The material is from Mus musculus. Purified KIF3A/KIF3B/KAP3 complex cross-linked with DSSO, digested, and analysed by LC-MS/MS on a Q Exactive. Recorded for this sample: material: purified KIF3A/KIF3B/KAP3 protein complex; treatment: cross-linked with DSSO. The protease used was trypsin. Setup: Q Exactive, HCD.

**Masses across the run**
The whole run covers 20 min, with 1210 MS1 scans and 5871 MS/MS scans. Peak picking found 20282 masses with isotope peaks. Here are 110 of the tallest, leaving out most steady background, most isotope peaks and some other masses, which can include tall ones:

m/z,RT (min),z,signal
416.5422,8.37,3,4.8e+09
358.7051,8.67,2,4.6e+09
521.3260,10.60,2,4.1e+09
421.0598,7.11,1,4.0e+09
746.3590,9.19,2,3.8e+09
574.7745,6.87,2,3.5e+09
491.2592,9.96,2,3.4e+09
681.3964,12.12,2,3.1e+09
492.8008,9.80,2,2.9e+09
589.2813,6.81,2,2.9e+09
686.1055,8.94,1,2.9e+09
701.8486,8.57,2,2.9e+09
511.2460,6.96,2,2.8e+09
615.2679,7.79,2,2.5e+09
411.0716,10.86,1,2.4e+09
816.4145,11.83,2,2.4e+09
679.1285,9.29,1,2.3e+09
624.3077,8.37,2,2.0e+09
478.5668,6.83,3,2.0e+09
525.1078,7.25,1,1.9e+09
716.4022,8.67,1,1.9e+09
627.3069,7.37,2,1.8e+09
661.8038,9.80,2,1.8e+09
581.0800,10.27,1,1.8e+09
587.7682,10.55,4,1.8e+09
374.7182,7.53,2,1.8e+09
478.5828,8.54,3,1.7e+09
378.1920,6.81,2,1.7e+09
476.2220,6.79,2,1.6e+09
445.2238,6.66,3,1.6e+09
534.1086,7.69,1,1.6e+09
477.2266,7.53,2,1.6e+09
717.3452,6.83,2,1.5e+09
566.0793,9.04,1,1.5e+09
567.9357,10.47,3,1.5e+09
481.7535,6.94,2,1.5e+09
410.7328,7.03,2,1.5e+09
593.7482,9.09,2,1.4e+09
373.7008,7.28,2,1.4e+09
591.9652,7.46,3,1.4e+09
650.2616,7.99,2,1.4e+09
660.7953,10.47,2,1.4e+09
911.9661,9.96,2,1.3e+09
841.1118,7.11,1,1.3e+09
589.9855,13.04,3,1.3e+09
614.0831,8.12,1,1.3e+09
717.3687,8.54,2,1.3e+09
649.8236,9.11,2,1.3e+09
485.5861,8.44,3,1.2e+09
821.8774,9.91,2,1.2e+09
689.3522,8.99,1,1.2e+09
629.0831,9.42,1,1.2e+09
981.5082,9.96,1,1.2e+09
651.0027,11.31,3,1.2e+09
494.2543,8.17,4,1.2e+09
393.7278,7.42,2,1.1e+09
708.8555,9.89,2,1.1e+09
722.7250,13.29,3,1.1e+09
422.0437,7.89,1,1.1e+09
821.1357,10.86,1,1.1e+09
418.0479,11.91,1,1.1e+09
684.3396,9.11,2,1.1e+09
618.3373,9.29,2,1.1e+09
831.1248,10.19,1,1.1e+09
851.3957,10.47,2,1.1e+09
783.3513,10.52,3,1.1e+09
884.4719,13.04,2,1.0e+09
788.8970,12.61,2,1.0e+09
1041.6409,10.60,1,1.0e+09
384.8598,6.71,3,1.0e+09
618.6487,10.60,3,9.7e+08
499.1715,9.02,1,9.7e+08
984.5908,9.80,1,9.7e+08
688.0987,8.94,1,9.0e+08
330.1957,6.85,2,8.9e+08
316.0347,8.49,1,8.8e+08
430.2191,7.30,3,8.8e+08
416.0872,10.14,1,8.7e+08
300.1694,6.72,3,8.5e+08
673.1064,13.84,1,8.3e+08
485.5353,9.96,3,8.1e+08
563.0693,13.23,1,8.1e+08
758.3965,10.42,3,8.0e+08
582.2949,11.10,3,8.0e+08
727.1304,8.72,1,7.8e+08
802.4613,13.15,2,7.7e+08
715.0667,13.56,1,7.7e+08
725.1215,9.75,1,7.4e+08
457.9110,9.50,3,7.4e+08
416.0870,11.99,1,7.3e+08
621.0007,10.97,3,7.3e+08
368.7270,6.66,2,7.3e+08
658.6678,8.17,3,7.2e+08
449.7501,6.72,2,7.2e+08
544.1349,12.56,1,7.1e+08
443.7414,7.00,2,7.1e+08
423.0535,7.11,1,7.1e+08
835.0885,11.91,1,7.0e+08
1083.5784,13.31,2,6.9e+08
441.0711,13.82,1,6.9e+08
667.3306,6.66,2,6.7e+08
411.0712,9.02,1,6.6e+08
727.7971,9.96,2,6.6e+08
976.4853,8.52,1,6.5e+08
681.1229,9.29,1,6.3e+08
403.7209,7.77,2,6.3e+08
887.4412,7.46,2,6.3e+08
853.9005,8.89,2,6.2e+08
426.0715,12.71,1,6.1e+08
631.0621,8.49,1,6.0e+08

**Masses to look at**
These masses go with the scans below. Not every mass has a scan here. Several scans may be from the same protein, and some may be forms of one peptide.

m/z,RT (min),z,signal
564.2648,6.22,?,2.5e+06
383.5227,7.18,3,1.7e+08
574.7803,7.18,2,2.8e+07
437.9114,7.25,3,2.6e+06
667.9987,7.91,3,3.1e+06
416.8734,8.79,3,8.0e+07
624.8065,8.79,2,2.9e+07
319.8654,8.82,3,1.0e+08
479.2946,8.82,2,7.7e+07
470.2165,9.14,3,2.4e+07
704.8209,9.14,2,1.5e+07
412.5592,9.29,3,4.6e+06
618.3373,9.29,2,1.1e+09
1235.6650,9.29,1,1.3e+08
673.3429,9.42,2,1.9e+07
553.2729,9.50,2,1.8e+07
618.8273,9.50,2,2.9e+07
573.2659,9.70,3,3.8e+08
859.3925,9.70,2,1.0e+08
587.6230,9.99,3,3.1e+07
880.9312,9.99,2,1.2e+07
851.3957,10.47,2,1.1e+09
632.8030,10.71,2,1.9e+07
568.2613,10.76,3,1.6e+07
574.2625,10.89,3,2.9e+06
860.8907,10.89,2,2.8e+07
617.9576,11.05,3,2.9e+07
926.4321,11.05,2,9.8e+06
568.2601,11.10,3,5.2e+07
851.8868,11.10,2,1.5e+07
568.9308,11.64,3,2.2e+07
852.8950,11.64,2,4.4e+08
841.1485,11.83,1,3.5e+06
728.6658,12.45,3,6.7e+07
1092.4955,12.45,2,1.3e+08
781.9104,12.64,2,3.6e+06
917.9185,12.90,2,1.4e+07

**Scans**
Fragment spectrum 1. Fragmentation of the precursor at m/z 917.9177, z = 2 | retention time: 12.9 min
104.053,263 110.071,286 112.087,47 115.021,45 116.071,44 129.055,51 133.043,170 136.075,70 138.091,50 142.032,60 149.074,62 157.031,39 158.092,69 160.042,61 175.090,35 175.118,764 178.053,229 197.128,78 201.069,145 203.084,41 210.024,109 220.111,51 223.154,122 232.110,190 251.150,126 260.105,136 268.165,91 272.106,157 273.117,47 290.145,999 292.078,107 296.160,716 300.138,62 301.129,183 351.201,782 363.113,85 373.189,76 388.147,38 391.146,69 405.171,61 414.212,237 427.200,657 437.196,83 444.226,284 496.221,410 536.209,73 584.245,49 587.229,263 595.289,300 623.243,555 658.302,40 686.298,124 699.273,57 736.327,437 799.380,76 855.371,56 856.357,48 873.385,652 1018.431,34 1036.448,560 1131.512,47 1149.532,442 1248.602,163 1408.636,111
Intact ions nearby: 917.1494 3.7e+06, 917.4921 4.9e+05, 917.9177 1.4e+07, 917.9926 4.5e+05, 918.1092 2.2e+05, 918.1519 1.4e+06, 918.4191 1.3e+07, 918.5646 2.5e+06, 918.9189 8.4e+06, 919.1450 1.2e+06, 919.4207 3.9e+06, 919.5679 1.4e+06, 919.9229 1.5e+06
Peptide: [Gln->pyro-Glu]-QIAMC[Carbamidomethyl]VLYHISMDDR
Match probability: 0.99
Fragment matches: 175.118 = y1, 290.145 = y2, 405.171 = y3, 536.209 = y4, 623.243 = y5, 736.327 = y6, 873.385 = y7, 437.196 = y7^2+, 1036.448 = y8, 1149.532 = y9, 1248.602 = y10, 1408.636 = y11, 296.160 = b3, 427.200 = b4, 587.229 = b5, 686.298 = b6, 799.380 = b7, 158.092 = y1-NH3, 273.117 = y2-NH3, 388.147 = y3-NH3, 855.371 = y7-H2O, 856.357 = y7-NH3, 1018.431 = y8-H2O, 1131.512 = y9-H2O, 197.128 = a2, 268.165 = a3, 658.302 = a6, 175.090 = int AM-CO, 203.084 = int AM, 223.154 = int HI-CO, 232.110 = int C[Carbamidomethyl]V-CO, 251.150 = int HI, 260.105 = int C[Carbamidomethyl]V, 292.078 = int MC[Carbamidomethyl], 301.129 = int YH, 363.113 = int AMC[Carbamidomethyl], 373.189 = int C[Carbamidomethyl]VL, 391.146 = int MC[Carbamidomethyl]V, 414.212 = int LYH, 104.053 = imm M, 110.071 = imm H, 112.087 = imm R-NH3, 133.043 = imm C(cam), 136.075 = imm Y

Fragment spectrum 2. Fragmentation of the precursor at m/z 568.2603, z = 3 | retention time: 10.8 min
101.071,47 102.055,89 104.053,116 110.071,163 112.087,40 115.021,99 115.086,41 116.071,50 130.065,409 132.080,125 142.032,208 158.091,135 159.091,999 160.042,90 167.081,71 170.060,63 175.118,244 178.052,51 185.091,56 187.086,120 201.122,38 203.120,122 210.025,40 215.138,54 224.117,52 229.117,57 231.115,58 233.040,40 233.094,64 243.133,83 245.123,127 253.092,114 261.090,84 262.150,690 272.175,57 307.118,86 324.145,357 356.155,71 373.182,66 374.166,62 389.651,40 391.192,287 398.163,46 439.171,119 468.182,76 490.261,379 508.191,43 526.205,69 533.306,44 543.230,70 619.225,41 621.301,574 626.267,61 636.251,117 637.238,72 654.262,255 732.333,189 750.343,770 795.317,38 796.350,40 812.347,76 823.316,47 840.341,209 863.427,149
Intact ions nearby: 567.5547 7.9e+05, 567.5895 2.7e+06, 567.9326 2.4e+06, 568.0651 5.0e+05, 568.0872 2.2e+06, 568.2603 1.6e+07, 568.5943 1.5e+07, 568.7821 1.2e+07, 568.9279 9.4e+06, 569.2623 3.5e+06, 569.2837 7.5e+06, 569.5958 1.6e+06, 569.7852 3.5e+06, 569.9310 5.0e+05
Peptide: WHN[Deamidated]SQWLEMVESR
Match probability: 0.99
Fragment matches: 175.118 = y1, 262.150 = y2, 391.192 = y3, 490.261 = y4, 621.301 = y5, 750.343 = y6, 863.427 = y7, 324.145 = b2, 439.171 = b3, 526.205 = b4, 654.262 = b5, 840.341 = b6, 158.091 = y1-NH3, 245.123 = y2-NH3, 373.182 = y3-H2O, 374.166 = y3-NH3, 732.333 = y6-H2O, 508.191 = b4-H2O, 636.251 = b5-H2O, 637.238 = b5-NH3, 823.316 = b6-NH3, 626.267 = a5, 812.347 = a6, 201.122 = int VE-CO, 203.120 = int MV-CO, 215.138 = int LE-CO, 229.117 = int VE, 231.115 = int MV, 233.094 = int EM-CO, 243.133 = int LE, 253.092 = int HN[Deamidated], 261.090 = int EM, 468.182 = int HN[Deamidated]SQ, 101.071 = imm Q, 102.055 = imm E, 104.053 = imm M, 110.071 = imm H, 112.087 = imm R-NH3, 159.091 = imm W

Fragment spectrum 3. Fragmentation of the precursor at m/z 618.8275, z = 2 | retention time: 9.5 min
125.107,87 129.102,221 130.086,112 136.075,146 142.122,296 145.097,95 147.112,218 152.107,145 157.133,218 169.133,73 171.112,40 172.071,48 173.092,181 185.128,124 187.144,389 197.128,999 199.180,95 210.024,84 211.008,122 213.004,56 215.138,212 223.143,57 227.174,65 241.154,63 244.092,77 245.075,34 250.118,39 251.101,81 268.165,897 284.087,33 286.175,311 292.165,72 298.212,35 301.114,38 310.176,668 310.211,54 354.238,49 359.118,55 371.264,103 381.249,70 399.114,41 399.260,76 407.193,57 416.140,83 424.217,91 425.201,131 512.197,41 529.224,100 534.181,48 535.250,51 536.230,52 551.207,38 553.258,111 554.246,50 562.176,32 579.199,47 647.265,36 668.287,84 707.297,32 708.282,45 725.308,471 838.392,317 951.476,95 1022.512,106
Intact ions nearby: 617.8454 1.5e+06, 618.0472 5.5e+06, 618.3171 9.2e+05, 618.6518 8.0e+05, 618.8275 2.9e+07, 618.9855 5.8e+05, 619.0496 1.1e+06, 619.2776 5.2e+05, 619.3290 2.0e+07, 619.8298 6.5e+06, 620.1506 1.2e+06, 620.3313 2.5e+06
Peptide: LTALLGNEN[Deamidated]YK
Match probability: 0.65
Competing matches: LTALLGN[Deamidated]ENYK [0.30]
Fragment matches (best match): 147.112 = y1, 310.176 = y2, 425.201 = y3, 554.246 = y4, 668.287 = y5, 725.308 = y6, 838.392 = y7, 951.476 = y8, 1022.512 = y9, 215.138 = b2, 286.175 = b3, 399.260 = b4, 129.102 = y1-H2O, 130.086 = y1-NH3, 292.165 = y2-H2O, 407.193 = y3-H2O, 536.230 = y4-H2O, 707.297 = y6-H2O, 708.282 = y6-NH3, 197.128 = b2-H2O, 268.165 = b3-H2O, 381.249 = b4-H2O, 187.144 = a2, 371.264 = a4, 145.097 = int TA-CO, 157.133 = int AL-CO, 171.112 = int LG, 172.071 = int GN, 173.092 = int TA, 185.128 = int AL, 199.180 = int LL-CO, 227.174 = int LL, 244.092 = int NE, 245.075 = int EN[Deamidated], 298.212 = int ALL, 301.114 = int GNE, 359.118 = int NEN[Deamidated], 416.140 = int GNEN[Deamidated], 136.075 = imm Y

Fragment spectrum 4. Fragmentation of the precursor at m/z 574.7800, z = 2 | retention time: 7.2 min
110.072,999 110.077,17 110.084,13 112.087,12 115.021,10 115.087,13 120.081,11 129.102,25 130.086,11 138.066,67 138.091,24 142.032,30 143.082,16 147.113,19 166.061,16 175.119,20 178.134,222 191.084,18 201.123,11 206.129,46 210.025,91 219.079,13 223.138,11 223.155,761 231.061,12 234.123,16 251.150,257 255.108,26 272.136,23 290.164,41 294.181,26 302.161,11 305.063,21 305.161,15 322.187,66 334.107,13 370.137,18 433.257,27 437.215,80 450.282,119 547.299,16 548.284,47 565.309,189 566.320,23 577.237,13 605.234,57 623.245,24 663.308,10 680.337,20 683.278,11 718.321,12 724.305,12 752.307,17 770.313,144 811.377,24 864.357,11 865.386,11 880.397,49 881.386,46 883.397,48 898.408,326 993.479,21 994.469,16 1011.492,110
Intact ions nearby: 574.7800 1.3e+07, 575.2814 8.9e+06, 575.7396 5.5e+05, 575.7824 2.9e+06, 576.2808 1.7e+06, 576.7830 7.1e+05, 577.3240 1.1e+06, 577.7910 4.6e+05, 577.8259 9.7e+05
Peptide: HISMDDRFK
Match probability: 0.99
Fragment matches: 147.113 = y1, 294.181 = y2, 450.282 = y3, 565.309 = y4, 680.337 = y5, 811.377 = y6, 898.408 = y7, 1011.492 = y8, 251.150 = b2, 129.102 = y1-H2O, 130.086 = y1-NH3, 433.257 = y3-NH3, 547.299 = y4-H2O, 548.284 = y4-NH3, 663.308 = y5-NH3, 880.397 = y7-H2O, 881.386 = y7-NH3, 993.479 = y8-H2O, 994.469 = y8-NH3, 223.155 = a2, 191.084 = int SM-CO, 201.123 = int IS, 219.079 = int SM, 231.061 = int DD, 272.136 = int DR, 334.107 = int SMD, 110.072 = imm H, 112.087 = imm R-NH3, 120.081 = imm F

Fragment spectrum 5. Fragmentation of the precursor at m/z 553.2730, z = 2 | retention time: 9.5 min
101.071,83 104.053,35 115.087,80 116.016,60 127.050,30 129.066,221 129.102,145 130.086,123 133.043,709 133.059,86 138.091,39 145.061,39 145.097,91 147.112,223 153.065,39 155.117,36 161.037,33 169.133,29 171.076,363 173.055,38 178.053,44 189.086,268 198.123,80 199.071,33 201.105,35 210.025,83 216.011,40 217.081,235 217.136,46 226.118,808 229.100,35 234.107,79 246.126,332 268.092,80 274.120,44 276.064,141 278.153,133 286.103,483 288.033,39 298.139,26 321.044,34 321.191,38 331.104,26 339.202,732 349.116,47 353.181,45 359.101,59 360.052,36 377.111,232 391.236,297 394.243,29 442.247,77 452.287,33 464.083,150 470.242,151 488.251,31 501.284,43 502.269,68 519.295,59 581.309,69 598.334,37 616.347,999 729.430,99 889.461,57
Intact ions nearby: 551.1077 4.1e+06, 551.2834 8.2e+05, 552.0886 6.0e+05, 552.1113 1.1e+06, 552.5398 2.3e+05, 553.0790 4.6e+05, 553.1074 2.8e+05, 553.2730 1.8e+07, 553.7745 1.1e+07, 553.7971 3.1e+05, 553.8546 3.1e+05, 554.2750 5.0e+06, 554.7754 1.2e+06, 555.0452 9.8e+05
Peptide: TDC[Carbamidomethyl]IPQLMK
Match probability: 0.99
Fragment matches: 147.112 = y1, 278.153 = y2, 391.236 = y3, 519.295 = y4, 616.347 = y5, 729.430 = y6, 889.461 = y7, 217.081 = b2, 377.111 = b3, 129.102 = y1-H2O, 130.086 = y1-NH3, 501.284 = y4-H2O, 502.269 = y4-NH3, 199.071 = b2-H2O, 359.101 = b3-H2O, 189.086 = a2, 349.116 = a3, 339.202 = int IPQ, 452.287 = int IPQL, 470.242 = int PQLM, 101.071 = imm Q, 104.053 = imm M, 133.043 = imm C(cam)

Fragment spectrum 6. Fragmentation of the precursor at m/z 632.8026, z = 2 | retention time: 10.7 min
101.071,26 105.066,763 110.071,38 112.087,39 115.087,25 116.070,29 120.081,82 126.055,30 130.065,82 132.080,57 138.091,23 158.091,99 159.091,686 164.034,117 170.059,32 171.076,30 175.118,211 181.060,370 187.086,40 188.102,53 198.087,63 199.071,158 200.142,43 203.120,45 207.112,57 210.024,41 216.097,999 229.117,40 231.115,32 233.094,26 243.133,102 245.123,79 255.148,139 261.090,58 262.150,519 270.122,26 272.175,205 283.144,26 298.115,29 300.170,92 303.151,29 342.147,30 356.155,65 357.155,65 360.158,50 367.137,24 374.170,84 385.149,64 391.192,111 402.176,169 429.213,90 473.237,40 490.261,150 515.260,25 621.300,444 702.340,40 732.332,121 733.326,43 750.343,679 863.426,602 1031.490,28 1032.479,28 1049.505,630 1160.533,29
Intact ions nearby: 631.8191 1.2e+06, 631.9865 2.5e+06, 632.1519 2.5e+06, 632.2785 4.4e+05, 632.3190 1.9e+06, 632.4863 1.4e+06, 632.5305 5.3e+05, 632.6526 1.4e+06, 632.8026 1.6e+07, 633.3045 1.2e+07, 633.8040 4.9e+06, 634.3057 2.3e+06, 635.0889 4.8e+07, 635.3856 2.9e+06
Relative to scan 2, the neutral mass is about 438.17 Da lighter. The peaks in common include that scan's y1, y2, y3, y4, y5, y6 and y7. Shifted by that mass: that scan's b5 to 216.097 (b2 here), b6 to 402.176 (b3 here).
Peptide: SQWLEMVESR
Match probability: 0.99
Fragment matches: 175.118 = y1, 262.150 = y2, 391.192 = y3, 490.261 = y4, 621.300 = y5, 750.343 = y6, 863.426 = y7, 1049.505 = y8, 216.097 = b2, 402.176 = b3, 515.260 = b4, 158.091 = y1-NH3, 245.123 = y2-NH3, 473.237 = y4-NH3, 732.332 = y6-H2O, 1031.490 = y8-H2O, 1032.479 = y8-NH3, 1160.533 = y9-NH3, 198.087 = b2-H2O, 199.071 = b2-NH3, 385.149 = b3-NH3, 188.102 = a2, 203.120 = int MV-CO, 229.117 = int VE, 231.115 = int MV, 233.094 = int EM-CO, 243.133 = int LE, 261.090 = int EM, 272.175 = int WL-CO, 300.170 = int WL, 342.147 = int EMV-H2O, 360.158 = int EMV, 374.170 = int LEM, 429.213 = int WLE, 101.071 = imm Q, 112.087 = imm R-NH3, 159.091 = imm W

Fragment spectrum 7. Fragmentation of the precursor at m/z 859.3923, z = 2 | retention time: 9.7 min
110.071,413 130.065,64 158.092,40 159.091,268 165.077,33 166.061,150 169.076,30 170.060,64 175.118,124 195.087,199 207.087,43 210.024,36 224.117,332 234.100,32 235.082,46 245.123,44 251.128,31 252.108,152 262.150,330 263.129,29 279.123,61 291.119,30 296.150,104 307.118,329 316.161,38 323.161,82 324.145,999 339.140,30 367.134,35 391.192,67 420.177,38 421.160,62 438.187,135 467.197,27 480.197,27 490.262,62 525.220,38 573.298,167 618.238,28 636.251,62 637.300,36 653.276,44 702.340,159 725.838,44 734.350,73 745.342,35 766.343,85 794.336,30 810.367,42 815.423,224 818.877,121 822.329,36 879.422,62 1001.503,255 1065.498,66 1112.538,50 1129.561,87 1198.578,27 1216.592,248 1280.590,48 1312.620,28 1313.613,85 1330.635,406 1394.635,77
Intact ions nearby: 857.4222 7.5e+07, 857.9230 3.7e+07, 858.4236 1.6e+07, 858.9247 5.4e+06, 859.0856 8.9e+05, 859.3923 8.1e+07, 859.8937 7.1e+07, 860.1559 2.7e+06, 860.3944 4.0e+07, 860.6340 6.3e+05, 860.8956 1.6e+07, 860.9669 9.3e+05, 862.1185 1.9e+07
Relative to scan 2, the neutral mass is about 15.01 Da heavier. The peaks in common include scan 2's b2, y1, y2, y3 and y4.
Peptide: WHNSQWLEM[Oxidation]VESR
Match probability: 0.99
Fragment matches: 175.118 = y1, 262.150 = y2, 391.192 = y3, 490.262 = y4, 637.300 = y5, 766.343 = y6, 879.422 = y7, 1065.498 = y8, 1280.590 = y10, 1394.635 = y11, 324.145 = b2, 438.187 = b3, 525.220 = b4, 653.276 = b5, 158.092 = y1-NH3, 245.123 = y2-NH3, 573.298 = y5-CH4SO, 702.340 = y6-CH4SO, 815.423 = y7-CH4SO, 1001.503 = y8-CH4SO, 1129.561 = y9-CH4SO, 1216.592 = y10-CH4SO, 1330.635 = y11-CH4SO, 421.160 = b3-NH3, 636.251 = b5-NH3, 822.329 = b6-NH3, 296.150 = a2, 252.108 = int HN, 339.140 = int HNS, 467.197 = int HNSQ, 110.071 = imm H, 159.091 = imm W

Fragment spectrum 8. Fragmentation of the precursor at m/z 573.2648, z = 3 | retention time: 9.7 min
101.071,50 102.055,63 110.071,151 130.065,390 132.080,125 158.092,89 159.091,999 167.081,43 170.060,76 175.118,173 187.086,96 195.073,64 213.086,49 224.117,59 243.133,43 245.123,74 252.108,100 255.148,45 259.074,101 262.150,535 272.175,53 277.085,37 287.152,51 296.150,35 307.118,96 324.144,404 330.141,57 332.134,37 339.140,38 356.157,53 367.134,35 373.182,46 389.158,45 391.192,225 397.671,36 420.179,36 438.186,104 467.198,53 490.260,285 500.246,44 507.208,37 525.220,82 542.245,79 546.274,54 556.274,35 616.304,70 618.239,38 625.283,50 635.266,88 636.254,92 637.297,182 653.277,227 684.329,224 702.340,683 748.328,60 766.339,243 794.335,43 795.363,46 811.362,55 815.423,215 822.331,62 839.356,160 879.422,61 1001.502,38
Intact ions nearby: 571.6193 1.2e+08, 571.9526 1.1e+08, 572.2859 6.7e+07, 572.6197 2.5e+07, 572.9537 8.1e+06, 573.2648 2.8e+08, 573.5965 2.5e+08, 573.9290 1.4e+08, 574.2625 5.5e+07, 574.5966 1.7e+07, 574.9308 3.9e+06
Same neutral mass as scan 7, in a different charge state and at about the same time. Recurring here: that scan's b5, y1, y2, y3, y4, y5, y6 and y7.
Peptide: WHNSQWLEM[Oxidation]VESR
Match probability: 0.99
Fragment matches: 175.118 = y1, 262.150 = y2, 391.192 = y3, 490.260 = y4, 637.297 = y5, 766.339 = y6, 879.422 = y7, 324.144 = b2, 438.186 = b3, 525.220 = b4, 653.277 = b5, 839.356 = b6, 420.179 = b6^2+, 158.092 = y1-NH3, 245.123 = y2-NH3, 373.182 = y3-H2O, 702.340 = y6-CH4SO, 748.328 = y6-H2O, 815.423 = y7-CH4SO, 1001.502 = y8-CH4SO, 507.208 = b4-H2O, 635.266 = b5-H2O, 636.254 = b5-NH3, 822.331 = b6-NH3, 296.150 = a2, 625.283 = a5, 811.362 = a6, 243.133 = int LE, 252.108 = int HN, 259.074 = int EM[Oxidation]-H2O, 277.085 = int EM[Oxidation], 330.141 = int NSQ, 339.140 = int HNS, 467.198 = int HNSQ, 101.071 = imm Q, 102.055 = imm E, 110.071 = imm H, 159.091 = imm W

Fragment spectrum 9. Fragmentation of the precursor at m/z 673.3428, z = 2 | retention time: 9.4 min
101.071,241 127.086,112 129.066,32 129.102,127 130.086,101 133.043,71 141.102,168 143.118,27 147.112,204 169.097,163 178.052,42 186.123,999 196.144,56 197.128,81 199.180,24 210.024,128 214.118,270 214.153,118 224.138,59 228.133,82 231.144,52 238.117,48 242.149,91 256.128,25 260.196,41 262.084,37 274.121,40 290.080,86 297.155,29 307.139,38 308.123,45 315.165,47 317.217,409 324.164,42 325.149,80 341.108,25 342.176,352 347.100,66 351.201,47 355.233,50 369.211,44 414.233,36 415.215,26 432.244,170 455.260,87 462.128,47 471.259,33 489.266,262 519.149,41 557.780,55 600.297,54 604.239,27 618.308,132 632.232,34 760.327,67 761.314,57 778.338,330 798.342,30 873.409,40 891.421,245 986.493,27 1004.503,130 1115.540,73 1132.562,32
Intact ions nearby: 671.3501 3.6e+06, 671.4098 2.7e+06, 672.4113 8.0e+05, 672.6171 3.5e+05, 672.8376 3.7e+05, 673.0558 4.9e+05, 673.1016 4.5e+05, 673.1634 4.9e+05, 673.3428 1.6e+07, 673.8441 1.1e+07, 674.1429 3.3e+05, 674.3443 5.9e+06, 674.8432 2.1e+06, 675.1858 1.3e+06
Peptide: NVQLIC[Carbamidomethyl]EGN[Deamidated]GLK
Match probability: 0.99
Fragment matches: 147.112 = y1, 260.196 = y2, 317.217 = y3, 432.244 = y4, 489.266 = y5, 618.308 = y6, 778.338 = y7, 891.421 = y8, 1004.503 = y9, 1132.562 = y10, 214.118 = b2, 342.176 = b3, 455.260 = b4, 129.102 = y1-H2O, 130.086 = y1-NH3, 414.233 = y4-H2O, 415.215 = y4-NH3, 600.297 = y6-H2O, 760.327 = y7-H2O, 761.314 = y7-NH3, 873.409 = y8-H2O, 986.493 = y9-H2O, 1115.540 = y10-NH3, 557.780 = y10-H2O^2+, 324.164 = b3-H2O, 325.149 = b3-NH3, 186.123 = a2, 214.153 = int QL-CO, 228.133 = int VQ, 242.149 = int QL, 262.084 = int C[Carbamidomethyl]E-CO, 274.121 = int IC[Carbamidomethyl], 290.080 = int C[Carbamidomethyl]E, 347.100 = int C[Carbamidomethyl]EG, 355.233 = int QLI, 462.128 = int C[Carbamidomethyl]EGN[Deamidated], 101.071 = imm Q, 133.043 = imm C(cam)

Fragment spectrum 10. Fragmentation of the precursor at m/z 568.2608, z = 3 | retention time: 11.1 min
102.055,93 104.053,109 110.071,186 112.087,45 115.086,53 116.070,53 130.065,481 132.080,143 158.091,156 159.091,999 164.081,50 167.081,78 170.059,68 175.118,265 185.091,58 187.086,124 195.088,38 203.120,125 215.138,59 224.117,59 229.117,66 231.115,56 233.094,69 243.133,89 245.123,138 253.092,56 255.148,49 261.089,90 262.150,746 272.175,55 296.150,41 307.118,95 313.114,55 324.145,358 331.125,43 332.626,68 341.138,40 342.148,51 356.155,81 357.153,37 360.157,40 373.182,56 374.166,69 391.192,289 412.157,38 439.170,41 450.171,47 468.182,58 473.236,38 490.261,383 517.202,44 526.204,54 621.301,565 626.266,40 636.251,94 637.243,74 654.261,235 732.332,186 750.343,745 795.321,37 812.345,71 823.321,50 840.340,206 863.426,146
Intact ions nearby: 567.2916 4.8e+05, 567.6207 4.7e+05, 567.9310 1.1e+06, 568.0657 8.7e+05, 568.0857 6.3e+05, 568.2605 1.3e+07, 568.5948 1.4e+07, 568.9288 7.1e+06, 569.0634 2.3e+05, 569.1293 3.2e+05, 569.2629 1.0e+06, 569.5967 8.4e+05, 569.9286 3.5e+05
The same precursor as scan 2 and at about the same time. The peaks in common include that scan's b6, y1, y2, y3, y4, y5, y6 and y7.
Peptide: WHN[Deamidated]SQWLEMVESR
Match probability: 0.99
Fragment matches: 175.118 = y1, 262.150 = y2, 391.192 = y3, 490.261 = y4, 621.301 = y5, 750.343 = y6, 863.426 = y7, 324.145 = b2, 439.170 = b3, 526.204 = b4, 654.261 = b5, 840.340 = b6, 158.091 = y1-NH3, 245.123 = y2-NH3, 373.182 = y3-H2O, 374.166 = y3-NH3, 473.236 = y4-NH3, 732.332 = y6-H2O, 636.251 = b5-H2O, 412.157 = b6-NH3^2+, 296.150 = a2, 626.266 = a5, 812.345 = a6, 203.120 = int MV-CO, 215.138 = int LE-CO, 229.117 = int VE, 231.115 = int MV, 233.094 = int EM-CO, 243.133 = int LE, 253.092 = int HN[Deamidated], 261.089 = int EM, 313.114 = int N[Deamidated]SQ-H2O, 331.125 = int N[Deamidated]SQ, 342.148 = int EMV-H2O, 360.157 = int EMV, 468.182 = int HN[Deamidated]SQ, 517.202 = int N[Deamidated]SQW, 102.055 = imm E, 104.053 = imm M, 110.071 = imm H, 112.087 = imm R-NH3, 159.091 = imm W

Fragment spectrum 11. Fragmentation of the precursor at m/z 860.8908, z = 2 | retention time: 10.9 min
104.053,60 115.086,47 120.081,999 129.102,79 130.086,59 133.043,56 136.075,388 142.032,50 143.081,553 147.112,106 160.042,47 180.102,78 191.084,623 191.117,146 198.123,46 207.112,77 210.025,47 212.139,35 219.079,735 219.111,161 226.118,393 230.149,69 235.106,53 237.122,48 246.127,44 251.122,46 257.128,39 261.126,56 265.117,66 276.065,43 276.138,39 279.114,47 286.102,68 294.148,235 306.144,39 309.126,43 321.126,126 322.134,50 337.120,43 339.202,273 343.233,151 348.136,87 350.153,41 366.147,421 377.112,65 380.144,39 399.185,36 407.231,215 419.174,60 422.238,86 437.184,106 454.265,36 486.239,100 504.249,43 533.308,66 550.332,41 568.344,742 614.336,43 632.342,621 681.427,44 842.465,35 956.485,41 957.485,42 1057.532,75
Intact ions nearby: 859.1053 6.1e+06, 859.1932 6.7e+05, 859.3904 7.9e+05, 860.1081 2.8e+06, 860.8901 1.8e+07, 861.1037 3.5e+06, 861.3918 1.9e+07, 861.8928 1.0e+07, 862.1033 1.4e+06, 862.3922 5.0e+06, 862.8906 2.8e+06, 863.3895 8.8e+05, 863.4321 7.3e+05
Peptide: SMFAYTDC[Carbamidomethyl]IPQLM[Oxidation]K
Match probability: 0.99
Fragment matches: 147.112 = y1, 294.148 = y2, 407.231 = y3, 632.342 = y5, 219.079 = b2, 366.147 = b3, 437.184 = b4, 129.102 = y1-H2O, 130.086 = y1-NH3, 230.149 = y2-CH4SO, 276.138 = y2-H2O, 343.233 = y3-CH4SO, 568.344 = y5-CH4SO, 681.427 = y6-CH4SO, 956.485 = y8-CH4SO, 1057.532 = y9-CH4SO, 348.136 = b3-H2O, 419.174 = b4-H2O, 191.084 = a2, 191.117 = int FA-CO, 198.123 = int PQ-CO, 207.112 = int AY-CO, 219.111 = int FA, 226.118 = int PQ, 235.106 = int AY, 237.122 = int YT-CO, 251.122 = int MF-CO, 261.126 = int LM[Oxidation], 265.117 = int YT, 276.065 = int DC[Carbamidomethyl], 279.114 = int MF, 339.202 = int IPQ, 350.153 = int MFA, 377.112 = int TDC[Carbamidomethyl], 380.144 = int YTD, 486.239 = int PQLM[Oxidation], 104.053 = imm M, 120.081 = imm F, 133.043 = imm C(cam), 136.075 = imm Y, 957.485 = y8-CH4SO M+1

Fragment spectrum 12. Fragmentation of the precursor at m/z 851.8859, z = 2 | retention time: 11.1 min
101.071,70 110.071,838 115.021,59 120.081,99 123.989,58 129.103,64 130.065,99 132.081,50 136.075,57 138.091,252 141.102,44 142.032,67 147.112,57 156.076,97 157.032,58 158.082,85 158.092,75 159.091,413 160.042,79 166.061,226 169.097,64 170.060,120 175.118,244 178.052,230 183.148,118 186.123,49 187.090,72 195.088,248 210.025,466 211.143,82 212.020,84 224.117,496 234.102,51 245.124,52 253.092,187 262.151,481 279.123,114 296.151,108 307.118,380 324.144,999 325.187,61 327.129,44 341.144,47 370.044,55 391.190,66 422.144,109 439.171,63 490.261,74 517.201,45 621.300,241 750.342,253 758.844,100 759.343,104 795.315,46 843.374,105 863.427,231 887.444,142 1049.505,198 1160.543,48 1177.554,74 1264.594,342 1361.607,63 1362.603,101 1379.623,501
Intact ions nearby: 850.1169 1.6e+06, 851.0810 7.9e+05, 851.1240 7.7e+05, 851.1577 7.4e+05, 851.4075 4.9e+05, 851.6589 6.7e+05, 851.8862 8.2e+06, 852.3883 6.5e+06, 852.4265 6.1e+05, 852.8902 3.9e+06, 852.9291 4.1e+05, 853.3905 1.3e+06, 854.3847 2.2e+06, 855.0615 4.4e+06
Same neutral mass as scan 2, at another charge and at about the same time. The peaks in common include that scan's b3, y1, y2, y3, y4, y5, y6 and y7.
Peptide: WHN[Deamidated]SQWLEMVESR
Match probability: 0.99
Fragment matches: 175.118 = y1, 262.151 = y2, 391.190 = y3, 490.261 = y4, 621.300 = y5, 750.342 = y6, 863.427 = y7, 1049.505 = y8, 1177.554 = y9, 1264.594 = y10, 1379.623 = y11, 758.844 = y12^2+, 324.144 = b2, 439.171 = b3, 158.092 = y1-NH3, 245.124 = y2-NH3, 1160.543 = y9-NH3, 1361.607 = y11-H2O, 1362.603 = y11-NH3, 422.144 = b3-NH3, 296.151 = a2, 843.374 = parent-NH3^2+, 253.092 = int HN[Deamidated], 517.201 = int N[Deamidated]SQW, 101.071 = imm Q, 110.071 = imm H, 159.091 = imm W, 759.343 = y12^2+ M+1

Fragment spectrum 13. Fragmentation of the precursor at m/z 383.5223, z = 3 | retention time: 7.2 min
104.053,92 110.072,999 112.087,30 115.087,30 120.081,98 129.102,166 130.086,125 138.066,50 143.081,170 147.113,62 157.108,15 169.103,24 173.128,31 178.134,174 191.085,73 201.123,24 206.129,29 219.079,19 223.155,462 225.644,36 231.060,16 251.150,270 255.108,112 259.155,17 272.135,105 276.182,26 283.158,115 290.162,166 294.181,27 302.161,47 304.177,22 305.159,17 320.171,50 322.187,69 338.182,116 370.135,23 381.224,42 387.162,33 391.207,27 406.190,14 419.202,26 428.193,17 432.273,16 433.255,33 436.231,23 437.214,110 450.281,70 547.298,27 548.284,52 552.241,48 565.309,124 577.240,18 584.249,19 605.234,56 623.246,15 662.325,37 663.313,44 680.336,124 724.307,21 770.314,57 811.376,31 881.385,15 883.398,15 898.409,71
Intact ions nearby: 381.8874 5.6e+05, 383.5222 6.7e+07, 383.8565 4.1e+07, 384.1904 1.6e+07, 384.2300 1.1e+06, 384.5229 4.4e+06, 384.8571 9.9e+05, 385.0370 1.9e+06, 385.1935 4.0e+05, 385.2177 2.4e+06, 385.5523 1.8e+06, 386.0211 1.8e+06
Same neutral mass as scan 4, in a different charge state and at about the same time. Shared peaks include that scan's b2, y1, y2, y3, y4, y5, y6 and y7.
Peptide: HISMDDRFK
Match probability: 0.99
Fragment matches: 147.113 = y1, 294.181 = y2, 450.281 = y3, 225.644 = y3^2+, 565.309 = y4, 283.158 = y4^2+, 680.336 = y5, 811.376 = y6, 406.190 = y6^2+, 898.409 = y7, 251.150 = b2, 338.182 = b3, 584.249 = b5, 428.193 = b7^2+, 129.102 = y1-H2O, 130.086 = y1-NH3, 432.273 = y3-H2O, 433.255 = y3-NH3, 547.298 = y4-H2O, 548.284 = y4-NH3, 662.325 = y5-H2O, 663.313 = y5-NH3, 881.385 = y7-NH3, 320.171 = b3-H2O, 223.155 = a2, 173.128 = int IS-CO, 191.085 = int SM-CO, 201.123 = int IS, 219.079 = int SM, 231.060 = int DD, 272.135 = int DR, 276.182 = int RF-CO, 304.177 = int RF, 387.162 = int DDR, 419.202 = int DRF, 104.053 = imm M, 110.072 = imm H, 112.087 = imm R-NH3, 120.081 = imm F

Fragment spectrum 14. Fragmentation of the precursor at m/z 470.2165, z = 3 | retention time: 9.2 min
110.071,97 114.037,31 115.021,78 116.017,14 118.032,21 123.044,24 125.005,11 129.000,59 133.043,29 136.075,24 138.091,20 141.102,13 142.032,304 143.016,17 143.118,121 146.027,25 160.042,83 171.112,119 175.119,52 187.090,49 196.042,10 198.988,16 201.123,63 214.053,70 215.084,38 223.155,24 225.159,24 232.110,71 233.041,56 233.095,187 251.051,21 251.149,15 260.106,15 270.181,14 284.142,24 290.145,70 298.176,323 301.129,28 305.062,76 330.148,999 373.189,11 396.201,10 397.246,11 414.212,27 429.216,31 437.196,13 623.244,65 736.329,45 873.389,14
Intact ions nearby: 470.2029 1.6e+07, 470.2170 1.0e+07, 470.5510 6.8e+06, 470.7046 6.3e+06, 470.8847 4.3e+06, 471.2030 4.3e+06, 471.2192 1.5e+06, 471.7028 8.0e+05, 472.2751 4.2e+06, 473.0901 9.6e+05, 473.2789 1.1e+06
Against scan 1, the neutral mass is about 426.19 Da lighter. Shared peaks include that scan's y1, y2, y5, y6, y7 and y7^2+. Moved by the same mass: scan 1's b6 to 260.106 (b2 here), b7 to 373.189 (b3 here).
Peptide: C[Carbamidomethyl]VLYHISMDDR
Match probability: 0.90
Fragment matches: 175.119 = y1, 290.145 = y2, 623.244 = y5, 736.329 = y6, 873.389 = y7, 437.196 = y7^2+, 260.106 = b2, 373.189 = b3, 133.043 = a1, 232.110 = a2, 110.071 = imm H, 136.075 = imm Y

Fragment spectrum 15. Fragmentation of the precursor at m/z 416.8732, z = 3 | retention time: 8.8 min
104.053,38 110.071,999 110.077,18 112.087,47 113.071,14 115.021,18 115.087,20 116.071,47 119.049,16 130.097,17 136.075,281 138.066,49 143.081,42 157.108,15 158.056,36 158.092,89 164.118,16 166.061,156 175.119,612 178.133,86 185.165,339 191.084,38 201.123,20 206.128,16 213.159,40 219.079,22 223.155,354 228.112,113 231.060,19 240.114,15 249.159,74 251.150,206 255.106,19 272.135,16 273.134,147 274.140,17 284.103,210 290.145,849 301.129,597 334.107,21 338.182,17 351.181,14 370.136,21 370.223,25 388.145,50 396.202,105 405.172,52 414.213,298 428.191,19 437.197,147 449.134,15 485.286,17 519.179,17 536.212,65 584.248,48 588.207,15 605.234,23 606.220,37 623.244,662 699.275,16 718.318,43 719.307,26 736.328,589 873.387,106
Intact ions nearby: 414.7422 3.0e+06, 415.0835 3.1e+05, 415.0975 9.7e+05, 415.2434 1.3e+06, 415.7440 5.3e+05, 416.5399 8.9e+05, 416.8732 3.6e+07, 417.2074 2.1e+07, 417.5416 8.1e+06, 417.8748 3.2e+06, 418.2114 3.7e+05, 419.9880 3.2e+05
Compared with scan 14, this peptide measures about 160.03 Da lighter. Recurring here: scan 14's y1, y2, y5, y6, y7 and y7^2+. Shifted by that mass: that scan's b3 to 213.159 (b2 here).
Peptide: VLYHISMDDR
Match probability: 0.99
Fragment matches: 175.119 = y1, 290.145 = y2, 405.172 = y3, 536.212 = y4, 623.244 = y5, 736.328 = y6, 873.387 = y7, 437.197 = y7^2+, 213.159 = b2, 157.108 = y1-H2O, 158.092 = y1-NH3, 272.135 = y2-H2O, 388.145 = y3-NH3, 605.234 = y5-H2O, 606.220 = y5-NH3, 718.318 = y6-H2O, 719.307 = y6-NH3, 428.191 = y7-H2O^2+, 185.165 = a2, 191.084 = int SM-CO, 201.123 = int IS, 219.079 = int SM, 223.155 = int HI-CO, 231.060 = int DD, 251.150 = int HI, 273.134 = int YH-CO, 301.129 = int YH, 334.107 = int SMD, 338.182 = int HIS, 414.213 = int LYH, 449.134 = int SMDD, 104.053 = imm M, 110.071 = imm H, 112.087 = imm R-NH3, 136.075 = imm Y

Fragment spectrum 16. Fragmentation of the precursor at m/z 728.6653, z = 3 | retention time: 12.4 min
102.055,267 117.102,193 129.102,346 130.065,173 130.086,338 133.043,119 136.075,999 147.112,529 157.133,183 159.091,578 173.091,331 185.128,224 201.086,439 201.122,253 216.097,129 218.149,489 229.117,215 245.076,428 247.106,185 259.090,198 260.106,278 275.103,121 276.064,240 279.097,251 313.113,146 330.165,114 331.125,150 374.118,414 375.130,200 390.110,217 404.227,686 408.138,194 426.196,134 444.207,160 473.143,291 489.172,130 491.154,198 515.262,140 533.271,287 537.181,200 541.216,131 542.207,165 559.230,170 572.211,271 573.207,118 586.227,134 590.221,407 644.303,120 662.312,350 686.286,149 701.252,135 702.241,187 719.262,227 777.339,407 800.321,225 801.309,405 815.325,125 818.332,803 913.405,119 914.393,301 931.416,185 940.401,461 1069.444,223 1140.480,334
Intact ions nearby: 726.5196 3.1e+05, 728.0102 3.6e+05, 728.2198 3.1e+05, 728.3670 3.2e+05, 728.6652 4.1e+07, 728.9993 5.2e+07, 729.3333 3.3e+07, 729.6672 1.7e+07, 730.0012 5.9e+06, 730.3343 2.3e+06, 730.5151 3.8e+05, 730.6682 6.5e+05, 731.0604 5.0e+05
Peptide: VC[Carbamidomethyl]DNTLDIIAEYDEEWAK
Match probability: 0.99
Fragment matches: 147.112 = y1, 218.149 = y2, 404.227 = y3, 533.271 = y4, 662.312 = y5, 777.339 = y6, 940.401 = y7, 1069.444 = y8, 1140.480 = y9, 260.106 = b2, 375.130 = b3, 489.172 = b4, 590.221 = b5, 818.332 = b7, 931.416 = b8, 129.102 = y1-H2O, 130.086 = y1-NH3, 201.122 = y2-NH3, 515.262 = y4-H2O, 644.303 = y5-H2O, 572.211 = b5-H2O, 686.286 = b6-NH3, 800.321 = b7-H2O, 801.309 = b7-NH3, 913.405 = b8-H2O, 914.393 = b8-NH3, 157.133 = int IA-CO, 173.091 = int AE-CO, 185.128 = int IA, 201.086 = int AE, 216.097 = int NT, 229.117 = int LD, 245.076 = int DE, 259.090 = int EE, 276.064 = int C[Carbamidomethyl]D, 279.097 = int YD, 313.113 = int DNT-H2O, 330.165 = int TLD, 331.125 = int DNT, 374.118 = int DEE, 408.138 = int EYD, 444.207 = int DNTL, 491.154 = int C[Carbamidomethyl]DNT, 537.181 = int EYDE, 102.055 = imm E, 133.043 = imm C(cam), 136.075 = imm Y, 159.091 = imm W

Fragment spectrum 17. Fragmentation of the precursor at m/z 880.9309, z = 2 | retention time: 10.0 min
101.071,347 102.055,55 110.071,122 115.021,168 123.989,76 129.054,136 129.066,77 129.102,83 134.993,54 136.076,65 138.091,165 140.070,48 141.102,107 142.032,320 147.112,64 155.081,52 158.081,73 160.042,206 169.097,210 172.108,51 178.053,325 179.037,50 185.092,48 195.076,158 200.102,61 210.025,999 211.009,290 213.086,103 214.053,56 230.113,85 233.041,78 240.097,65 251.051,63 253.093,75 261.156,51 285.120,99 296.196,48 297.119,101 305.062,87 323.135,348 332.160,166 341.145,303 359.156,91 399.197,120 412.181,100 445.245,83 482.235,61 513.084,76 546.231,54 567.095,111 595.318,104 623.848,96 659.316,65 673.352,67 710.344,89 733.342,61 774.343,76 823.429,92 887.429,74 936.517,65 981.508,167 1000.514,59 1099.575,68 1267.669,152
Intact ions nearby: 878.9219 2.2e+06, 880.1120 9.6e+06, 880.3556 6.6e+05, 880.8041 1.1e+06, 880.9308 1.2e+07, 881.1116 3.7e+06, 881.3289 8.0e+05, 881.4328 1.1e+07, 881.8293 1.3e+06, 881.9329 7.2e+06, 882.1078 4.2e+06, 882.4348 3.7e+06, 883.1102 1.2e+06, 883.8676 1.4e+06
Peptide: ETQAPAYLIDLM[Oxidation]HDK
Match probability: 0.99
Fragment matches: 147.112 = y1, 399.197 = y3, 546.231 = y4, 659.316 = y5, 774.343 = y6, 887.429 = y7, 1000.514 = y8, 359.156 = b3, 129.102 = y1-H2O, 482.235 = y4-CH4SO, 595.318 = y5-CH4SO, 710.344 = y6-CH4SO, 823.429 = y7-CH4SO, 936.517 = y8-CH4SO, 1099.575 = y9-CH4SO, 1267.669 = y11-CH4SO, 213.086 = b2-H2O, 341.145 = b3-H2O, 412.181 = b4-H2O, 102.055 = a1, 101.071 = imm Q, 110.071 = imm H, 136.076 = imm Y

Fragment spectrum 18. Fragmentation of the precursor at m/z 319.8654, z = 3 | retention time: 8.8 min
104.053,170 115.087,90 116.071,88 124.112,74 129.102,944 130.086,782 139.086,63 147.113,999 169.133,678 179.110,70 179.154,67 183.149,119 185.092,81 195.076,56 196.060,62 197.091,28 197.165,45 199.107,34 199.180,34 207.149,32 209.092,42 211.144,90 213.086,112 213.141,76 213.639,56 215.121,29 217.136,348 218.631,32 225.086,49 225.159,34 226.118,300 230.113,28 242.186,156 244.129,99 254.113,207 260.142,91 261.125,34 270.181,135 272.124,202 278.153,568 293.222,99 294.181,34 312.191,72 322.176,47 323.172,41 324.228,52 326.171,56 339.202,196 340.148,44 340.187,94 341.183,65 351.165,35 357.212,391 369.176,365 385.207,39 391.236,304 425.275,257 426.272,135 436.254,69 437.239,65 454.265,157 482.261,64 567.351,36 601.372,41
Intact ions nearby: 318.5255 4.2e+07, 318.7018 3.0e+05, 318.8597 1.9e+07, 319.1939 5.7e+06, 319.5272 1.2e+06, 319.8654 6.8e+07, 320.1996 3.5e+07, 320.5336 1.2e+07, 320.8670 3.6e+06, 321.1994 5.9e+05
Peptide: LKDPLLMK
Match probability: 0.99
Fragment matches: 147.113 = y1, 278.153 = y2, 391.236 = y3, 601.372 = y5, 242.186 = b2, 357.212 = b3, 179.110 = b3^2+, 454.265 = b4, 567.351 = b5, 129.102 = y1-H2O, 130.086 = y1-NH3, 260.142 = y2-H2O, 261.125 = y2-NH3, 225.159 = b2-NH3, 339.202 = b3-H2O, 340.187 = b3-NH3, 436.254 = b4-H2O, 437.239 = b4-NH3, 218.631 = b4-H2O^2+, 426.272 = a4, 183.149 = int PL-CO, 185.092 = int DP-CO, 211.144 = int PL, 213.086 = int DP, 244.129 = int KD, 324.228 = int PLL, 326.171 = int DPL, 341.183 = int KDP, 104.053 = imm M

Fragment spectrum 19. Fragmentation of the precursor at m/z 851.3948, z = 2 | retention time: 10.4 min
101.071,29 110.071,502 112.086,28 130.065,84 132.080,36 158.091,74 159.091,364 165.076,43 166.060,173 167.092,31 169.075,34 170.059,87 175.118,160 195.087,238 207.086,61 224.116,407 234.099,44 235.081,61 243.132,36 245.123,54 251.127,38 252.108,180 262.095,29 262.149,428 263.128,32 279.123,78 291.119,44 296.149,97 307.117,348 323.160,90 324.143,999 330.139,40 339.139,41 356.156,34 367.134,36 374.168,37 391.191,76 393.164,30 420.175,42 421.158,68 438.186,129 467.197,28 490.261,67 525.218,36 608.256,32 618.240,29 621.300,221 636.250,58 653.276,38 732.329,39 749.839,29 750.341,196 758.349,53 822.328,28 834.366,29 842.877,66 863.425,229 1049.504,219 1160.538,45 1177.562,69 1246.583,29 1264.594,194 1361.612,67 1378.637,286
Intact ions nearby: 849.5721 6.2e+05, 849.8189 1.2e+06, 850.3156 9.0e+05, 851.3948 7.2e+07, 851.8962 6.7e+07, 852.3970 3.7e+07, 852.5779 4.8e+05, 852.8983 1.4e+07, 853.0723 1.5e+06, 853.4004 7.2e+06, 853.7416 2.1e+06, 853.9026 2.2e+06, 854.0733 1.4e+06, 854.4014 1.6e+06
Against scan 12, the neutral mass is about 0.98 Da lighter. Recurring here: scan 12's y3, y4, y5, y6, y7, y8, y9 and y10. Shifted by that mass, divided by the ion's charge: scan 12's b3 to 438.186, y11 to 1378.637, y12^2+ to 758.349.
Peptide: WHNSQWLEMVESR
Match probability: 0.99
Fragment matches: 175.118 = y1, 262.149 = y2, 391.191 = y3, 490.261 = y4, 621.300 = y5, 750.341 = y6, 863.425 = y7, 1049.504 = y8, 1177.562 = y9, 1264.594 = y10, 1378.637 = y11, 758.349 = y12^2+, 324.143 = b2, 438.186 = b3, 525.218 = b4, 653.276 = b5, 158.091 = y1-NH3, 245.123 = y2-NH3, 374.168 = y3-NH3, 732.329 = y6-H2O, 1160.538 = y9-NH3, 1246.583 = y10-H2O, 1361.612 = y11-NH3, 749.839 = y12-NH3^2+, 421.158 = b3-NH3, 636.250 = b5-NH3, 822.328 = b6-NH3, 296.149 = a2, 842.877 = parent-NH3^2+, 243.132 = int LE, 252.108 = int HN, 330.139 = int NSQ, 339.139 = int HNS, 467.197 = int HNSQ, 101.071 = imm Q, 110.071 = imm H, 112.086 = imm R-NH3, 159.091 = imm W

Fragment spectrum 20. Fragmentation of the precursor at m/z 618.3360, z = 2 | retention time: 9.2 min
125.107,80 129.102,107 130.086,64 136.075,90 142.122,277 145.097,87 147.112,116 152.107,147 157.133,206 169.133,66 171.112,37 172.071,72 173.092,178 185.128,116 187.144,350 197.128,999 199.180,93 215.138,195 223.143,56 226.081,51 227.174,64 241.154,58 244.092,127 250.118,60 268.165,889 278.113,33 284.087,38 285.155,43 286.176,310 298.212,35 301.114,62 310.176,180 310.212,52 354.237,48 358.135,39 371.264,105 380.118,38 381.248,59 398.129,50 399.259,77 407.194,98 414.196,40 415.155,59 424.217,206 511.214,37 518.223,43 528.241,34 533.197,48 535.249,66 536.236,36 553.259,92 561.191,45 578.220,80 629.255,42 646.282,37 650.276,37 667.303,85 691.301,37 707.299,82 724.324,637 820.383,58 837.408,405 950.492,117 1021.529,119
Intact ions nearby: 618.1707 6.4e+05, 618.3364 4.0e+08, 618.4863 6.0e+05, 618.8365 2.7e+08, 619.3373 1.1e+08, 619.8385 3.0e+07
Peptide: LTALLGNENYK
Match probability: 0.99
Fragment matches: 147.112 = y1, 310.176 = y2, 424.217 = y3, 553.259 = y4, 667.303 = y5, 724.324 = y6, 837.408 = y7, 950.492 = y8, 1021.529 = y9, 215.138 = b2, 286.176 = b3, 399.259 = b4, 129.102 = y1-H2O, 130.086 = y1-NH3, 407.194 = y3-NH3, 535.249 = y4-H2O, 536.236 = y4-NH3, 650.276 = y5-NH3, 707.299 = y6-NH3, 820.383 = y7-NH3, 197.128 = b2-H2O, 268.165 = b3-H2O, 381.248 = b4-H2O, 187.144 = a2, 371.264 = a4, 145.097 = int TA-CO, 157.133 = int AL-CO, 171.112 = int LG, 172.071 = int GN, 173.092 = int TA, 185.128 = int AL, 199.180 = int LL-CO, 226.081 = int NE-H2O, 227.174 = int LL, 244.092 = int NE, 250.118 = int NY-CO, 278.113 = int NY, 285.155 = int LGN, 298.212 = int ALL, 301.114 = int GNE, 358.135 = int NEN, 414.196 = int LGNE, 415.155 = int GNEN, 136.075 = imm Y

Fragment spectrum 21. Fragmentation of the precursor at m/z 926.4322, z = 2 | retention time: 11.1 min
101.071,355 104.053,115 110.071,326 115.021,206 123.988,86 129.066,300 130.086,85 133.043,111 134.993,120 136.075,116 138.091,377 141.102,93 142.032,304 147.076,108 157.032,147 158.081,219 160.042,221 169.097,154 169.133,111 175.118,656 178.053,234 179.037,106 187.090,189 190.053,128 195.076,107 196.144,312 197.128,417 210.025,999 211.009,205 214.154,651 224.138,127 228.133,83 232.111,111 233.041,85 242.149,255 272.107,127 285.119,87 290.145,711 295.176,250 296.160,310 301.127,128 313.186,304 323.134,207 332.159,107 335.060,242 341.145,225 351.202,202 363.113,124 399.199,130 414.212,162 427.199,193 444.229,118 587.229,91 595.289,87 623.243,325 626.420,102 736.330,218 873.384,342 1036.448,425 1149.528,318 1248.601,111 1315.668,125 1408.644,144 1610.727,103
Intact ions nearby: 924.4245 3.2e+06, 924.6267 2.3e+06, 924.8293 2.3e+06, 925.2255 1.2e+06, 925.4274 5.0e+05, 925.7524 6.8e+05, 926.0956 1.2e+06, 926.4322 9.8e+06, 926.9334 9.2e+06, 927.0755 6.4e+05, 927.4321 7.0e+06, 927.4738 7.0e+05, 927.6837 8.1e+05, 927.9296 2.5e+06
Relative to scan 1, this peptide measures about 17.03 Da heavier. The peaks in common include scan 1's y2, y5, y6, y7, y8, y9, y10 and y11. Shifted by that mass: that scan's b3 to 313.186, b4 to 444.229.
Peptide: QIAMC[Carbamidomethyl]VLYHISMDDR
Match probability: 0.99
Fragment matches: 175.118 = y1, 290.145 = y2, 623.243 = y5, 736.330 = y6, 873.384 = y7, 1036.448 = y8, 1149.528 = y9, 1248.601 = y10, 1408.644 = y11, 242.149 = b2, 313.186 = b3, 444.229 = b4, 224.138 = b2-H2O, 295.176 = b3-H2O, 296.160 = b3-NH3, 427.199 = b4-NH3, 587.229 = b5-NH3, 101.071 = a1, 214.154 = a2, 301.127 = int YH, 363.113 = int AMC[Carbamidomethyl], 414.212 = int LYH, 104.053 = imm M, 110.071 = imm H, 133.043 = imm C(cam), 136.075 = imm Y

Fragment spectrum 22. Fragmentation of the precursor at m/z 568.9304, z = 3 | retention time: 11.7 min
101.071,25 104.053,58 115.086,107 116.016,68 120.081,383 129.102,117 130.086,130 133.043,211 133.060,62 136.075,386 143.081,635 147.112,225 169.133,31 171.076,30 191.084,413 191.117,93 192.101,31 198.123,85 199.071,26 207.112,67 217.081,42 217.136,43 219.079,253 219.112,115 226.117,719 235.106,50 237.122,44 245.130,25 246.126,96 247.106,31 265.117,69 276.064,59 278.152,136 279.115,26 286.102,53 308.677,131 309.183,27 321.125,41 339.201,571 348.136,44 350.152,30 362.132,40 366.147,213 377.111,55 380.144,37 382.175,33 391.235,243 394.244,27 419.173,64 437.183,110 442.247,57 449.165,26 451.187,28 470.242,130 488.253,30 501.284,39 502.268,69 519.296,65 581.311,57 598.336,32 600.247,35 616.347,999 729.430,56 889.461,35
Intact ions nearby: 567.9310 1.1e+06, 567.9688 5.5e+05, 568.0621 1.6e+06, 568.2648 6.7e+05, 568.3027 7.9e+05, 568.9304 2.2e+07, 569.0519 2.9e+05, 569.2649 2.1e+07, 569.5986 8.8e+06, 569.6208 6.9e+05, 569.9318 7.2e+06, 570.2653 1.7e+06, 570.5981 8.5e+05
Compared with scan 11, the neutral mass is about 16.00 Da lighter. Shared peaks include scan 11's b2, b3, b4 and y1. Shifted by that mass: scan 11's y2 to 278.152, y3 to 391.235, y5 to 616.347.
Peptide: SMFAYTDC[Carbamidomethyl]IPQLMK
Match probability: 0.99
Fragment matches: 147.112 = y1, 278.152 = y2, 391.235 = y3, 519.296 = y4, 616.347 = y5, 308.677 = y5^2+, 729.430 = y6, 889.461 = y7, 219.079 = b2, 366.147 = b3, 437.183 = b4, 600.247 = b5, 129.102 = y1-H2O, 130.086 = y1-NH3, 501.284 = y4-H2O, 502.268 = y4-NH3, 348.136 = b3-H2O, 419.173 = b4-H2O, 191.084 = a2, 191.117 = int FA-CO, 198.123 = int PQ-CO, 199.071 = int TD-H2O, 207.112 = int AY-CO, 217.081 = int TD, 217.136 = int LM-CO, 219.112 = int FA, 226.117 = int PQ, 235.106 = int AY, 237.122 = int YT-CO, 245.130 = int LM, 247.106 = int YT-H2O, 265.117 = int YT, 276.064 = int DC[Carbamidomethyl], 279.115 = int MF, 339.201 = int IPQ, 350.152 = int MFA, 362.132 = int YTD-H2O, 377.111 = int TDC[Carbamidomethyl], 380.144 = int YTD, 382.175 = int FAY, 470.242 = int PQLM, 101.071 = imm Q, 104.053 = imm M, 120.081 = imm F, 133.043 = imm C(cam), 136.075 = imm Y

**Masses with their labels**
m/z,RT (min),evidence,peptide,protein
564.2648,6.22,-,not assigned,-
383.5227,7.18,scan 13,HISMDDRFK,Kifap3
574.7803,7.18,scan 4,HISMDDRFK,Kifap3
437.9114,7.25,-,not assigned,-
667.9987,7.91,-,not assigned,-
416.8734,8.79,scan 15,VLYHISMDDR,Kifap3
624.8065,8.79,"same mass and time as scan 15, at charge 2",VLYHISMDDR,Kifap3
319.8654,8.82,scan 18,LKDPLLMK,Kifap3
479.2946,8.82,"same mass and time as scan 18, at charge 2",LKDPLLMK,Kifap3
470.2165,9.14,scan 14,C[Carbamidomethyl]VLYHISMDDR,Kifap3
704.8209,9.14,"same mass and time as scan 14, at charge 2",C[Carbamidomethyl]VLYHISMDDR,Kifap3
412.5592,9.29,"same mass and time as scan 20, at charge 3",LTALLGNENYK,Kifap3
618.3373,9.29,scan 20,LTALLGNENYK,Kifap3
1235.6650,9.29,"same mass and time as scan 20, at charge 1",LTALLGNENYK,Kifap3
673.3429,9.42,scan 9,NVQLIC[Carbamidomethyl]EGN[Deamidated]GLK,Kifap3
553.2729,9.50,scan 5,TDC[Carbamidomethyl]IPQLMK,Kifap3
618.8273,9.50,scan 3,LTALLGNEN[Deamidated]YK (site uncertain),Kifap3
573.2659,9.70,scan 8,WHNSQWLEM[Oxidation]VESR,Kifap3
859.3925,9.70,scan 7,WHNSQWLEM[Oxidation]VESR,Kifap3
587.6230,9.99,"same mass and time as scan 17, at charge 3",ETQAPAYLIDLM[Oxidation]HDK,Kifap3
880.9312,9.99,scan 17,ETQAPAYLIDLM[Oxidation]HDK,Kifap3
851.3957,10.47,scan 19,WHNSQWLEMVESR,Kifap3
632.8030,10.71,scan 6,SQWLEMVESR,Kifap3
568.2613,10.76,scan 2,WHN[Deamidated]SQWLEMVESR,Kifap3
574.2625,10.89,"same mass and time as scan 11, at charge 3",SMFAYTDC[Carbamidomethyl]IPQLM[Oxidation]K,Kifap3
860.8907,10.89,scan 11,SMFAYTDC[Carbamidomethyl]IPQLM[Oxidation]K,Kifap3
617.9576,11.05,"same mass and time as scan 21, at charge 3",QIAMC[Carbamidomethyl]VLYHISMDDR,Kifap3
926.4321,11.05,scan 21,QIAMC[Carbamidomethyl]VLYHISMDDR,Kifap3
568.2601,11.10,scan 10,WHN[Deamidated]SQWLEMVESR,Kifap3
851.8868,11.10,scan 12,WHN[Deamidated]SQWLEMVESR,Kifap3
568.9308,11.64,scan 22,SMFAYTDC[Carbamidomethyl]IPQLMK,Kifap3
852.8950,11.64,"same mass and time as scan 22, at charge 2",SMFAYTDC[Carbamidomethyl]IPQLMK,Kifap3
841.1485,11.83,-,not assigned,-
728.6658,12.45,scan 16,VC[Carbamidomethyl]DNTLDIIAEYDEEWAK,Kifap3
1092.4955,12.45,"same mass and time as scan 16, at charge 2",VC[Carbamidomethyl]DNTLDIIAEYDEEWAK,Kifap3
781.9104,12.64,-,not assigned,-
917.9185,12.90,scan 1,[Gln->pyro-Glu]-QIAMC[Carbamidomethyl]VLYHISMDDR,Kifap3

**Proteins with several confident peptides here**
- Scans 1, 2, 3, 4, 5, 6, 7, 8, 9, 10, 11, 12, 13, 14, 15, 16, 17, 18, 19, 20, 21 and 22: 13 peptides of Kinesin-associated protein 3 (Kifap3, P70188). These scans cover residues 390-431, 458-469, 478-485, 631-645, 652-669 and 678-690 of its 793 residues.